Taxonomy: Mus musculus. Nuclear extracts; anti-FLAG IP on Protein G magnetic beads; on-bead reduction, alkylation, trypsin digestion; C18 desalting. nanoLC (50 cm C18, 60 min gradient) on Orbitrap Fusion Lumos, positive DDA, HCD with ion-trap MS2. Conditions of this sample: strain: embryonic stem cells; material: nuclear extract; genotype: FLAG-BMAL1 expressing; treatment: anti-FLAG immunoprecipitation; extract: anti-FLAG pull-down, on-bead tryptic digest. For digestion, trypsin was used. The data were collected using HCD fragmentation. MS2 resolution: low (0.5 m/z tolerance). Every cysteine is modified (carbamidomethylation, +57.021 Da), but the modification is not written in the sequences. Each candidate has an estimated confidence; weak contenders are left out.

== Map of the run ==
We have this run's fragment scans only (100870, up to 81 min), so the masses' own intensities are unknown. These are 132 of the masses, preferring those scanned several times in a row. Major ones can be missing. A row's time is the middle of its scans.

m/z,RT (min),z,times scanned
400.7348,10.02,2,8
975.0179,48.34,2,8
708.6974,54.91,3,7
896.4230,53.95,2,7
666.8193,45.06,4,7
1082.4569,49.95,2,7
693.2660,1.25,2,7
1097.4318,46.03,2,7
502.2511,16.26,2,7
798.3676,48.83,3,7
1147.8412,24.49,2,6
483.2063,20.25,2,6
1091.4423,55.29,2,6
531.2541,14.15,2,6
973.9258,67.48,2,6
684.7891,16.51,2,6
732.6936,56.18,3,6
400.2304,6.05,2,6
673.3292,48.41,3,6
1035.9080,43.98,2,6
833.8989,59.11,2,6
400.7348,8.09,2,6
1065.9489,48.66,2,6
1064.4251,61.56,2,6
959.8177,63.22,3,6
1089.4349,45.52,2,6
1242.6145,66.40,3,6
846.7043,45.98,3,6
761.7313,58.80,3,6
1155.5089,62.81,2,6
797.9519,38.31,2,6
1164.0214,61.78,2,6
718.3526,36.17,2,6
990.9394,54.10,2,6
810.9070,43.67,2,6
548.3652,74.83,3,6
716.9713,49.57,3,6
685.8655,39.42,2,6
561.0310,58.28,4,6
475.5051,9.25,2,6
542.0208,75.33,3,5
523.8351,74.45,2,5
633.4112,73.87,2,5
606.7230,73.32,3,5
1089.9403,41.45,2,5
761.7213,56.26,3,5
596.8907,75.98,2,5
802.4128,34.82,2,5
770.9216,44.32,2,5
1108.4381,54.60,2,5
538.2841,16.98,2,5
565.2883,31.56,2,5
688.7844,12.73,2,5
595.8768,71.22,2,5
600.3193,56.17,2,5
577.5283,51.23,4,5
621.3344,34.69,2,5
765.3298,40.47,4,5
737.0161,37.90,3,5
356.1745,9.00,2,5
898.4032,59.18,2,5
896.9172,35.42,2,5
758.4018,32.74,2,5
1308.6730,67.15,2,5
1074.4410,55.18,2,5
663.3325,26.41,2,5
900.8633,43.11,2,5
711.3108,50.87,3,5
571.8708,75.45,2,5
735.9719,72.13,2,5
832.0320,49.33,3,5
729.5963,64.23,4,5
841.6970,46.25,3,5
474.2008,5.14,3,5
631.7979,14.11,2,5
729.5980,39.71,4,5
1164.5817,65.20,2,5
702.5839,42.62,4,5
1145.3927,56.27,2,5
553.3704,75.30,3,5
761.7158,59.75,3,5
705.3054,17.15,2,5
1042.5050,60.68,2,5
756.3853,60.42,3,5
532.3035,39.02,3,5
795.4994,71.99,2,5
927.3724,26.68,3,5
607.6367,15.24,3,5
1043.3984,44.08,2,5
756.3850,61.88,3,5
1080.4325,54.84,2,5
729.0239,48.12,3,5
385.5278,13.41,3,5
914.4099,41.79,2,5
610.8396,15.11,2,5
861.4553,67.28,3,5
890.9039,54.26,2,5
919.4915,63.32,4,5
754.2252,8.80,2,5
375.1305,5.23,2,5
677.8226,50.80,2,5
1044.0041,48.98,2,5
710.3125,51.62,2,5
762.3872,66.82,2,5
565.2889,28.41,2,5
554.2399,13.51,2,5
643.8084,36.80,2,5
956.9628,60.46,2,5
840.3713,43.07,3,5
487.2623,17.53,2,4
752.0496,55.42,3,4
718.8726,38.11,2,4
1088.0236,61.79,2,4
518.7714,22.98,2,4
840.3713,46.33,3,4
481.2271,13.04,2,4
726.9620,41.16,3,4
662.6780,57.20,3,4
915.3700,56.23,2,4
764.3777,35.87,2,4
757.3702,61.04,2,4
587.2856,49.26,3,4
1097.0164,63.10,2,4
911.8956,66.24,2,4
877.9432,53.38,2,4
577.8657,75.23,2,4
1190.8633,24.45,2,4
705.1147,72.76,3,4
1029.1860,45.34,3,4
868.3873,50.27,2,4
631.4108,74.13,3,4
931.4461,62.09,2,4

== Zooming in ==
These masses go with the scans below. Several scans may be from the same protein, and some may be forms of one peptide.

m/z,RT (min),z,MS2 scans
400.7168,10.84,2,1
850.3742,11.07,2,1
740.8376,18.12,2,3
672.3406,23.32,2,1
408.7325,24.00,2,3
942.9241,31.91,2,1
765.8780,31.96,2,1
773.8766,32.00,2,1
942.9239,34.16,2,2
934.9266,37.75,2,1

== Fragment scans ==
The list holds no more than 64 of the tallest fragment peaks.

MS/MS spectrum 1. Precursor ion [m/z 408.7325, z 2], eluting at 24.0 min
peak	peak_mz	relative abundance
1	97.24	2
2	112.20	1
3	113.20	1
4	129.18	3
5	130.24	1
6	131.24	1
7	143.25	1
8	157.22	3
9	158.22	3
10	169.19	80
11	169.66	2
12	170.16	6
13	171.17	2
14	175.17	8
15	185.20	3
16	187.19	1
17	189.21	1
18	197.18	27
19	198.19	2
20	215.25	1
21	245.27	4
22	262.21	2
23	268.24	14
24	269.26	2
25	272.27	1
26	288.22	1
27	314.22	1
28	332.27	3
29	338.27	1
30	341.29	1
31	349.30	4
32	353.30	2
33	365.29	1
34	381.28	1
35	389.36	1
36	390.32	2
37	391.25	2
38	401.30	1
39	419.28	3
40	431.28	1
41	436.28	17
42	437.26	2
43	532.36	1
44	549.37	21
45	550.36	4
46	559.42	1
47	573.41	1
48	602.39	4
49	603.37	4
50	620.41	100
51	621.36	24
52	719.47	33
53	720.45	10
Proposed peptide: PVALSSSR
Posterior probability: 0.99
Source protein: Serine/arginine repetitive matrix protein 2 (Srrm2, Q8BTI8)
Matched peaks:
- 157.22: y1-H2O
- 169.19: a2
- 175.17: y1
- 197.18: b2
- 245.27: y2-NH3
- 262.21: y2
- 268.24: b3
- 332.27: y3-NH3
- 349.30: y3
- 353.30: a4
- 419.28: y4-NH3
- 436.28: y4
- 437.26: y4 M+1
- 549.37: y5
- 550.36: y5 M+1
- 602.39: y6-H2O
- 620.41: y6
- 621.36: y6 M+1
- 719.47: y7
- 720.45: y7 M+1

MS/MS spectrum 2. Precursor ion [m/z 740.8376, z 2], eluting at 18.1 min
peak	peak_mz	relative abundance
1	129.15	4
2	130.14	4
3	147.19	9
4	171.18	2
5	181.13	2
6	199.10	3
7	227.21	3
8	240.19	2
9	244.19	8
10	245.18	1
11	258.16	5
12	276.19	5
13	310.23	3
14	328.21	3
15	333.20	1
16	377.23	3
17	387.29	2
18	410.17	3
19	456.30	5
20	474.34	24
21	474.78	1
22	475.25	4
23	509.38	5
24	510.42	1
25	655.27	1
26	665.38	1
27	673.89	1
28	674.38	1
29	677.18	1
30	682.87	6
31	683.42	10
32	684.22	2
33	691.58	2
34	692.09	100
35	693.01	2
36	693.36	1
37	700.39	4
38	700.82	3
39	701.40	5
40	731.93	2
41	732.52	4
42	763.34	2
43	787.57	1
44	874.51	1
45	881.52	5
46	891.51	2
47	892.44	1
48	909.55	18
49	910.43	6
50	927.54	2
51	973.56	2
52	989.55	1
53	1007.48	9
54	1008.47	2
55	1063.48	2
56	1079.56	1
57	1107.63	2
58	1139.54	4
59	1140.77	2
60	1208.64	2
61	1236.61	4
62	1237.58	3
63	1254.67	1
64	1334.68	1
Proposed peptide: RSPS[+79.9663]VSSPEPTEK
Posterior probability: 0.95
Source protein: Serine/arginine repetitive matrix protein 2 (Srrm2, Q8BTI8)
Matched peaks:
- 147.19: y1
- 227.21: b2-NH3
- 244.19: b2
- 258.16: y2-H2O
- 276.19: y2
- 377.23: y3
- 410.17: b4-H3PO4
- 456.30: y4-H2O
- 474.34: y4
- 509.38: b5-H3PO4
- 510.42: b5-H3PO4 M+1
- 683.42: b7-H3PO4 or y6-NH3
- 692.09: prec-H3PO4++
- 700.39: y6
- 731.93: prec-H2O++
- 909.55: b9-H3PO4
- 910.43: b9-H3PO4 M+1
- 1007.48: b9
- 1008.47: b9 M+1
- 1107.63: b11-H3PO4
- 1139.54: y11-H3PO4
- 1236.61: b12-H3PO4

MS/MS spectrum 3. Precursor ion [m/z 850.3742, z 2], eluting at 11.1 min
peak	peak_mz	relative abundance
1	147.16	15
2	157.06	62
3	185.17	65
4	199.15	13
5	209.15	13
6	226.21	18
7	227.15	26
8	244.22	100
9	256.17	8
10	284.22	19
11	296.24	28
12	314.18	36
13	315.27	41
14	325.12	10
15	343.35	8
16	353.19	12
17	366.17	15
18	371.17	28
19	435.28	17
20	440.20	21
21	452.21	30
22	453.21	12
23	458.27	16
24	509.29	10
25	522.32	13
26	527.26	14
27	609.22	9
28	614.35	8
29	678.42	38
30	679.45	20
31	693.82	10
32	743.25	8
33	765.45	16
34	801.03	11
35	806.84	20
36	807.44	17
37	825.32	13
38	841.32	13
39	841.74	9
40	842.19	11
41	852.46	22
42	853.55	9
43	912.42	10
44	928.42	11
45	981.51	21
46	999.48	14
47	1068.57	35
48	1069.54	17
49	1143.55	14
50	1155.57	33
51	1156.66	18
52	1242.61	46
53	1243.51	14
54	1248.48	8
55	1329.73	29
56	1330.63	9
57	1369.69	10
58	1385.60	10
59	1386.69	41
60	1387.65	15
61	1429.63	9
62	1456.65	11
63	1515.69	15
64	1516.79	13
Proposed peptide: SPEGSSSSESSPEHAPK
Posterior probability: 0.99
Source protein: Serine/arginine repetitive matrix protein 2 (Srrm2, Q8BTI8)
Matched peaks:
- 147.16: y1
- 157.06: a2
- 185.17: b2
- 226.21: y2-H2O
- 227.15: y2-NH3
- 244.22: y2
- 296.24: b3-H2O
- 314.18: b3
- 315.27: y3
- 353.19: b4-H2O
- 371.17: b4
- 435.28: y4-NH3
- 440.20: b5-H2O
- 452.21: y4
- 453.21: y4 M+1
- 458.27: b5
- 527.26: b6-H2O
- 614.35: b7-H2O
- 678.42: y6
- 679.45: y6 M+1
- 765.45: y7
- 806.84: y16++
- 841.32: prec-H2O++
- 852.46: y8
- 853.55: y8 M+1
- 981.51: y9
- 1068.57: y10
- 1069.54: y10 M+1
- 1155.57: y11
- 1156.66: y11 M+1
- 1242.61: y12
- 1243.51: y12 M+1
- 1248.48: b13
- 1329.73: y13
- 1330.63: y13 M+1
- 1385.60: b14
- 1386.69: y14
- 1387.65: y14 M+1
- 1456.65: b15
- 1515.69: y15
- 1516.79: y15 M+1

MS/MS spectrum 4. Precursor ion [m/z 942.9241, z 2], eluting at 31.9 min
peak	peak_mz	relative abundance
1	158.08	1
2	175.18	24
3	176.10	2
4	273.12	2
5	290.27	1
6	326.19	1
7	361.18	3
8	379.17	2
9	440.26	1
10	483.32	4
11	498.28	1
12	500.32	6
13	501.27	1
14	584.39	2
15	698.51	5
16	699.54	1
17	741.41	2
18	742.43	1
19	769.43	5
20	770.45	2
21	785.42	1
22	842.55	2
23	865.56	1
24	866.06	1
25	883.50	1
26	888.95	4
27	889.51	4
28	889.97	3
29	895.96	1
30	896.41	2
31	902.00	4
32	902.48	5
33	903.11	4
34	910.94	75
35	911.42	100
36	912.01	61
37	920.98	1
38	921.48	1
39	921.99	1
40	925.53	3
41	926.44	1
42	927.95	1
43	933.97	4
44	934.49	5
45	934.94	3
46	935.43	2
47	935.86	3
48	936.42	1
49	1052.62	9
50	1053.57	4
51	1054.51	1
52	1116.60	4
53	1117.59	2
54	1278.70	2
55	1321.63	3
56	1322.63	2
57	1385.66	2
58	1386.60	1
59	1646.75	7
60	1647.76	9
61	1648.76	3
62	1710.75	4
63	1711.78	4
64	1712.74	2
Proposed peptide: MSCFSRPSM[+15.9949]SPTPLDR
Posterior probability: 0.99
Source protein: Serine/arginine repetitive matrix protein 2 (Srrm2, Q8BTI8)
Matched peaks:
- 175.18: y1
- 361.18: b3-H2O
- 379.17: b3
- 483.32: y4-NH3
- 500.32: y4
- 501.27: y4 M+1
- 584.39: y5-NH3
- 698.51: y6
- 699.54: y6 M+1
- 769.43: b6
- 770.45: b6 M+1
- 925.53: a8
- 933.97: prec-H2O++
- 1116.60: y10
- 1117.59: y10 M+1
- 1385.66: b12
- 1386.60: b12 M+1
- 1710.75: b15
- 1711.78: b15 M+1

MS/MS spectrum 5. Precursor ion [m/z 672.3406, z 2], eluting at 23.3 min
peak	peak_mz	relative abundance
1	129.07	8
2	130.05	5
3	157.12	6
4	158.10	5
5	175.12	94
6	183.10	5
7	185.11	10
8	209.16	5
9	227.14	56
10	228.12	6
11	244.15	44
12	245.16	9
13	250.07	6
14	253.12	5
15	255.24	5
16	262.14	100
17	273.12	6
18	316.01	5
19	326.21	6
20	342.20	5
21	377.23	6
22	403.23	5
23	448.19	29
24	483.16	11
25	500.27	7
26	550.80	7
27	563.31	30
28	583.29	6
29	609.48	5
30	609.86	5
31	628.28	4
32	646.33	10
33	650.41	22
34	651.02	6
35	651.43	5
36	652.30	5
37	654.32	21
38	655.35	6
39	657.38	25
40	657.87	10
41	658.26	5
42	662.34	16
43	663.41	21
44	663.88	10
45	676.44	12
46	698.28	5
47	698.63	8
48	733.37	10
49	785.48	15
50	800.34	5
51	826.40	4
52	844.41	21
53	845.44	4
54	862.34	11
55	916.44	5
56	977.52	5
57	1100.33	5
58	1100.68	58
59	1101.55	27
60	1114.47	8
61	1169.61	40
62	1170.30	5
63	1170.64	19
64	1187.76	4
Compared with scan 4, the neutral mass is about 541.17 Da lighter. Shared peaks include that scan's y1 and y4. Shifted by that mass: scan 4's b12 to 844.41 (b8 here), b15 to 1169.61 (b11 here).
Proposed peptide: SRPSMSPTPLDR
Posterior probability: 0.99
Source protein: Serine/arginine repetitive matrix protein 2 (Srrm2, Q8BTI8)
Matched peaks:
- 157.12: y1-H2O
- 175.12: y1
- 227.14: b2-NH3
- 244.15: b2
- 273.12: y2-NH3
- 403.23: y3
- 500.27: y4
- 550.80: y10++
- 583.29: y5-H2O
- 628.28: b6-H2O
- 646.33: b6
- 663.41: prec-H2O++
- 785.48: y7
- 826.40: b8-H2O
- 844.41: b8
- 845.44: b8 M+1
- 916.44: y8
- 1100.68: y10
- 1101.55: y10 M+1
- 1169.61: b11

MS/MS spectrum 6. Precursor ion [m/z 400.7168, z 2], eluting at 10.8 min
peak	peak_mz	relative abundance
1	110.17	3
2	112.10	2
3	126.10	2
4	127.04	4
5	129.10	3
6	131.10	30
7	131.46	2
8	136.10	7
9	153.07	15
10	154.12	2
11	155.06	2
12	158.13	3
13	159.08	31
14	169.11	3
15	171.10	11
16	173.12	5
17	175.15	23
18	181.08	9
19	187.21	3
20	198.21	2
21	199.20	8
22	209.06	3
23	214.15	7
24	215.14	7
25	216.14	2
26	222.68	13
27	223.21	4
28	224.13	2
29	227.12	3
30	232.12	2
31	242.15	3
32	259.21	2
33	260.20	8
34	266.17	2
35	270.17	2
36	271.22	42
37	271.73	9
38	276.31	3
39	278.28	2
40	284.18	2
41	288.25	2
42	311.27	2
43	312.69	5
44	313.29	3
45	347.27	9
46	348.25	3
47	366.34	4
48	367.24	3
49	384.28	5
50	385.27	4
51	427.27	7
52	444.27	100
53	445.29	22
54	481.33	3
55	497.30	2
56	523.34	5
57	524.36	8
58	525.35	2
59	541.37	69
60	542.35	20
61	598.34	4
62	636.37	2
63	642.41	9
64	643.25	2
Proposed peptide: SATPPATR
Posterior probability: 0.99
Source protein: Serine/arginine repetitive matrix protein 2 (Srrm2, Q8BTI8)
Matched peaks:
- 131.10: a2
- 158.13: y1-NH3
- 159.08: b2
- 175.15: y1
- 222.68: y4++
- 232.12: a3
- 242.15: b3-H2O
- 259.21: y2-NH3
- 260.20: b3
- 271.22: y5++
- 276.31: y2
- 347.27: y3
- 427.27: y4-NH3
- 444.27: y4
- 445.29: y4 M+1
- 523.34: y5-H2O
- 524.36: y5-NH3
- 525.35: b6
- 541.37: y5
- 542.35: y5 M+1
- 598.34: a7
- 642.41: y6
- 643.25: y6 M+1

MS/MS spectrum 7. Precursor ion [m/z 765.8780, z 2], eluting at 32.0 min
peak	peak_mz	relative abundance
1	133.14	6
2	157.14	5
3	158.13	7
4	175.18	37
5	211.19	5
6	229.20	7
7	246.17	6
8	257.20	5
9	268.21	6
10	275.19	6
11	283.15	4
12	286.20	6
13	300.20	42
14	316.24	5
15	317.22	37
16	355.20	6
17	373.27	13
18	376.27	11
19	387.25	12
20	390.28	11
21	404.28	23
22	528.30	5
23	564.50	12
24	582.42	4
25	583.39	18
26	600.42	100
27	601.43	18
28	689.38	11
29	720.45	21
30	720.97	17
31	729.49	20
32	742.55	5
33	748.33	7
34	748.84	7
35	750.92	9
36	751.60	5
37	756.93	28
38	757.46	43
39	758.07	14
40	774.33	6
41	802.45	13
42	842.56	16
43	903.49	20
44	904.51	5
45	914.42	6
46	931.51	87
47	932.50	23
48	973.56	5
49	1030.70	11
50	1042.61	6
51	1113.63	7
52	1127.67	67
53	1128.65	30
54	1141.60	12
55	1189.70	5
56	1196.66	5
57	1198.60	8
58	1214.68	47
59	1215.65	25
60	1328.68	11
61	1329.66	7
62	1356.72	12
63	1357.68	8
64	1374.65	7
Proposed peptide: CRSPGMLEPLGSAR
Posterior probability: 0.99
Source protein: Serine/arginine repetitive matrix protein 2 (Srrm2, Q8BTI8)
Matched peaks:
- 133.14: a1
- 157.14: y1-H2O
- 158.13: y1-NH3
- 175.18: y1
- 229.20: y2-NH3
- 246.17: y2
- 300.20: b2-NH3
- 316.24: y3-NH3
- 317.22: b2
- 373.27: y4-NH3
- 376.27: a3
- 387.25: b3-NH3
- 390.28: y4
- 404.28: b3
- 564.50: y11++
- 582.42: y6-H2O
- 583.39: y6-NH3
- 600.42: y6
- 601.43: y6 M+1
- 689.38: b6
- 729.49: y7
- 756.93: prec-H2O++
- 802.45: b7
- 842.56: y8
- 903.49: a8
- 914.42: b8-NH3
- 931.51: b8
- 932.50: b8 M+1
- 973.56: y9
- 1030.70: y10
- 1113.63: a10
- 1127.67: y11
- 1128.65: y11 M+1
- 1141.60: b10
- 1196.66: y12-H2O
- 1198.60: b11
- 1214.68: y12
- 1215.65: y12 M+1
- 1328.68: a13
- 1356.72: b13
- 1357.68: b13 M+1

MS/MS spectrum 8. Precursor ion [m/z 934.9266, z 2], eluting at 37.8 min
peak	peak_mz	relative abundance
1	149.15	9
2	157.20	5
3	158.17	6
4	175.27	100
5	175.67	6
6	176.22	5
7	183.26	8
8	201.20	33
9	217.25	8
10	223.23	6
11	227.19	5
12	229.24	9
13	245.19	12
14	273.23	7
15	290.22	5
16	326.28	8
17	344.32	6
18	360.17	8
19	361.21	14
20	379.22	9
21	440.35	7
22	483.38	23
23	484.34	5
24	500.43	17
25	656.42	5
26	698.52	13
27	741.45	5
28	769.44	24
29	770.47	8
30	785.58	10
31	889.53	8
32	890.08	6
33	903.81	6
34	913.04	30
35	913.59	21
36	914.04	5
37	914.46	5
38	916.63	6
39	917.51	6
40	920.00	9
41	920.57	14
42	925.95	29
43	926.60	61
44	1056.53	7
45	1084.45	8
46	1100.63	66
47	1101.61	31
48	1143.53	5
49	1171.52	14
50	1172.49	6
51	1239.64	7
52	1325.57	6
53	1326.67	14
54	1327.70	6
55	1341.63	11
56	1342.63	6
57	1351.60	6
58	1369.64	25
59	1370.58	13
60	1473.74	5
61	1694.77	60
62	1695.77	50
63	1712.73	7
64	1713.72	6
Relative to scan 4, the neutral mass is about 15.99 Da lighter. The peaks in common include scan 4's b3, b6, y1, y4 and y6. Moved by the same mass: scan 4's b12 to 1369.64, b15 to 1694.77, y10 to 1100.63.
Proposed peptide: MSCFSRPSMSPTPLDR
Posterior probability: 0.99
Source protein: Serine/arginine repetitive matrix protein 2 (Srrm2, Q8BTI8)
Matched peaks:
- 157.20: y1-H2O
- 158.17: y1-NH3
- 175.27: y1
- 201.20: b2-H2O
- 273.23: y2-NH3
- 290.22: y2
- 361.21: b3-H2O
- 379.22: b3
- 483.38: y4-NH3
- 484.34: y4-NH3 M+1
- 500.43: y4
- 698.52: y6
- 741.45: a6
- 769.44: b6
- 770.47: b6 M+1
- 785.58: y7
- 916.63: y8
- 925.95: prec-H2O++
- 1056.53: a9
- 1084.45: b9
- 1100.63: y10
- 1101.61: y10 M+1
- 1143.53: a10
- 1171.52: b10
- 1172.49: b10 M+1
- 1239.64: y11-NH3
- 1326.67: y12-NH3
- 1327.70: y12-NH3 M+1
- 1341.63: a12
- 1351.60: b12-H2O
- 1369.64: b12
- 1370.58: b12 M+1
- 1473.74: y13-NH3
- 1694.77: b15
- 1695.77: b15 M+1

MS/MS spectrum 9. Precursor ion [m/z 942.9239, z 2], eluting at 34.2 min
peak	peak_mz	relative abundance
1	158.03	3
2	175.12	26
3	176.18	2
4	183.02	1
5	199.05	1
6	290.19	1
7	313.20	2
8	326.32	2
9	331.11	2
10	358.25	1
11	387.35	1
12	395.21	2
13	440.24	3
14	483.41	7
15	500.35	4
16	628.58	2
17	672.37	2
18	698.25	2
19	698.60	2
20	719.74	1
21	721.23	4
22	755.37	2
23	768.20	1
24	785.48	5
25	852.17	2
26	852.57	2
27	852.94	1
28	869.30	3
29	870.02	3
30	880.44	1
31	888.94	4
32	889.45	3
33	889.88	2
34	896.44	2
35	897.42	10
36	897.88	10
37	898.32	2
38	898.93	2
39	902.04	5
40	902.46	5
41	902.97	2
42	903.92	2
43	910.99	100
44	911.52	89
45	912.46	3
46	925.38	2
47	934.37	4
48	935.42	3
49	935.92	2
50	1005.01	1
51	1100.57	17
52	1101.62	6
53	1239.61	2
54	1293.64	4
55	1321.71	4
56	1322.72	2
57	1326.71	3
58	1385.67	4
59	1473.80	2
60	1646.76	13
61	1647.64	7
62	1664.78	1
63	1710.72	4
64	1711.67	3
The same precursor as scan 4, but 2 min later. A modification may sit on another residue here, which would move the fragments between the two sites. The peaks in common include that scan's b12, b15, y1, y4 and y6.
Proposed peptide: M[+15.9949]SCFSRPSMSPTPLDR
Posterior probability: 0.99
Source protein: Serine/arginine repetitive matrix protein 2 (Srrm2, Q8BTI8)
Matched peaks:
- 158.03: y1-NH3
- 175.12: y1
- 290.19: y2
- 395.21: b3
- 483.41: y4-NH3
- 500.35: y4
- 698.60: y6
- 1100.57: y10 or b9
- 1326.71: y12-NH3
- 1385.67: b12
- 1473.80: y13-NH3
- 1710.72: b15
- 1711.67: b15 M+1

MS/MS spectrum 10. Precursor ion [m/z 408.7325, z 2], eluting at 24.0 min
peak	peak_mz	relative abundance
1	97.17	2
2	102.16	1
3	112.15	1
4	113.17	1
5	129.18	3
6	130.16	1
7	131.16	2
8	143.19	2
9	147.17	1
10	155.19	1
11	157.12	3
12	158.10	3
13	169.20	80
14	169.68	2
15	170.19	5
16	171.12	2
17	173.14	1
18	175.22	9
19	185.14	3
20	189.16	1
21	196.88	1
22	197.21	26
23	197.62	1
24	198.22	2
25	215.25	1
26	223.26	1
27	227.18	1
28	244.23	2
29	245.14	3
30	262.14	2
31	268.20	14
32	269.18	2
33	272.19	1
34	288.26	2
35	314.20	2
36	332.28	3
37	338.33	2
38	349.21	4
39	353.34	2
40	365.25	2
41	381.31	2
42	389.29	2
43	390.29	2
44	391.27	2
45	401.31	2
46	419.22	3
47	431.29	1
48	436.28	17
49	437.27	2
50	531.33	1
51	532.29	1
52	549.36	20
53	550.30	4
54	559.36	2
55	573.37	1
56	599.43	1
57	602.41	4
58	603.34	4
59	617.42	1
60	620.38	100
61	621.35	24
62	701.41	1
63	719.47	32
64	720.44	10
The same precursor as scan 1 and at about the same time. Shared peaks include that scan's b2, b3, y1, y3, y4, y5, y6 and y7.
Proposed peptide: PVALSSSR
Posterior probability: 0.99
Source protein: Serine/arginine repetitive matrix protein 2 (Srrm2, Q8BTI8)
Matched peaks:
- 157.12: y1-H2O
- 158.10: y1-NH3
- 169.20: a2
- 175.22: y1
- 197.21: b2
- 245.14: y2-NH3
- 268.20: b3
- 332.28: y3-NH3
- 349.21: y3
- 353.34: a4
- 419.22: y4-NH3
- 436.28: y4
- 437.27: y4 M+1
- 549.36: y5
- 550.30: y5 M+1
- 602.41: y6-H2O
- 620.38: y6
- 621.35: y6 M+1
- 719.47: y7
- 720.44: y7 M+1

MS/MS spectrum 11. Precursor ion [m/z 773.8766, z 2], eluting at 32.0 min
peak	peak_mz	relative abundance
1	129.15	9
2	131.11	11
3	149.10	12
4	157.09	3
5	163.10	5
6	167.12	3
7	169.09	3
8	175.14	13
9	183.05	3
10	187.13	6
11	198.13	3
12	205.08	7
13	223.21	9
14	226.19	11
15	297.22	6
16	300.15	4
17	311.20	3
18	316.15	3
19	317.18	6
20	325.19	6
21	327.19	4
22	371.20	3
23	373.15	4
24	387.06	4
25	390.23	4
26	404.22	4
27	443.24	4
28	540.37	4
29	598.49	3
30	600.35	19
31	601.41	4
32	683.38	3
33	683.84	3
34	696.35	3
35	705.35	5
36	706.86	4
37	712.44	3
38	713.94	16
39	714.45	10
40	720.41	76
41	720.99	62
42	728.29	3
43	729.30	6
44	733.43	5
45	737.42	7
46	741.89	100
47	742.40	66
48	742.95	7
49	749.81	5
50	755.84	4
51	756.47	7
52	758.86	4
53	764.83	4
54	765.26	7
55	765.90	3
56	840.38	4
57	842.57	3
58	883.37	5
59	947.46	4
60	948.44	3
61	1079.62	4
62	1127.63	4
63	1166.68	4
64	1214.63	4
Relative to scan 7, this peptide measures about 16.00 Da heavier. Shared peaks include scan 7's b2, b3, y1, y4, y6, y7 and y8. Moved by the same mass: scan 7's b6 to 705.35, b8 to 947.46, b11 to 1214.63.
Proposed peptide: CRSPGM[+15.9949]LEPLGSAR
Posterior probability: 0.90
Source protein: Serine/arginine repetitive matrix protein 2 (Srrm2, Q8BTI8)
Matched peaks:
- 157.09: y1-H2O
- 175.14: y1
- 300.15: b2-NH3
- 316.15: y3-NH3
- 317.18: b2
- 373.15: y4-NH3
- 387.06: b3-NH3
- 390.23: y4
- 404.22: b3
- 540.37: b5-H2O
- 600.35: y6
- 601.41: y6 M+1
- 705.35: b6
- 712.44: y7-NH3
- 729.30: y7
- 842.57: y8
- 947.46: b8
- 1214.63: b11

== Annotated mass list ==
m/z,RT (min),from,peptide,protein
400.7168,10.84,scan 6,SATPPATR,Srrm2
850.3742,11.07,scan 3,SPEGSSSSESSPEHAPK,Srrm2
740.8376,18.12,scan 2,RSPS[+79.9663]VSSPEPTEK,Srrm2
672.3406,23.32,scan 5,SRPSMSPTPLDR,Srrm2
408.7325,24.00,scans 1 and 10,PVALSSSR,Srrm2
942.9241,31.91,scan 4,MSCFSRPSM[+15.9949]SPTPLDR,Srrm2
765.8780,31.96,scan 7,CRSPGMLEPLGSAR,Srrm2
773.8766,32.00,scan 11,CRSPGM[+15.9949]LEPLGSAR,Srrm2
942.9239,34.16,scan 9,M[+15.9949]SCFSRPSMSPTPLDR,Srrm2
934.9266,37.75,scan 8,MSCFSRPSMSPTPLDR,Srrm2

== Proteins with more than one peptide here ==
- Scans 1, 2, 3, 4, 5, 6, 7, 8, 9, 10 and 11: 7 peptides of Serine/arginine repetitive matrix protein 2 (Srrm2, Q8BTI8). These scans cover residues 1604-1620, 1682-1694, 2042-2049 and 2058-2095 of its 2703 residues.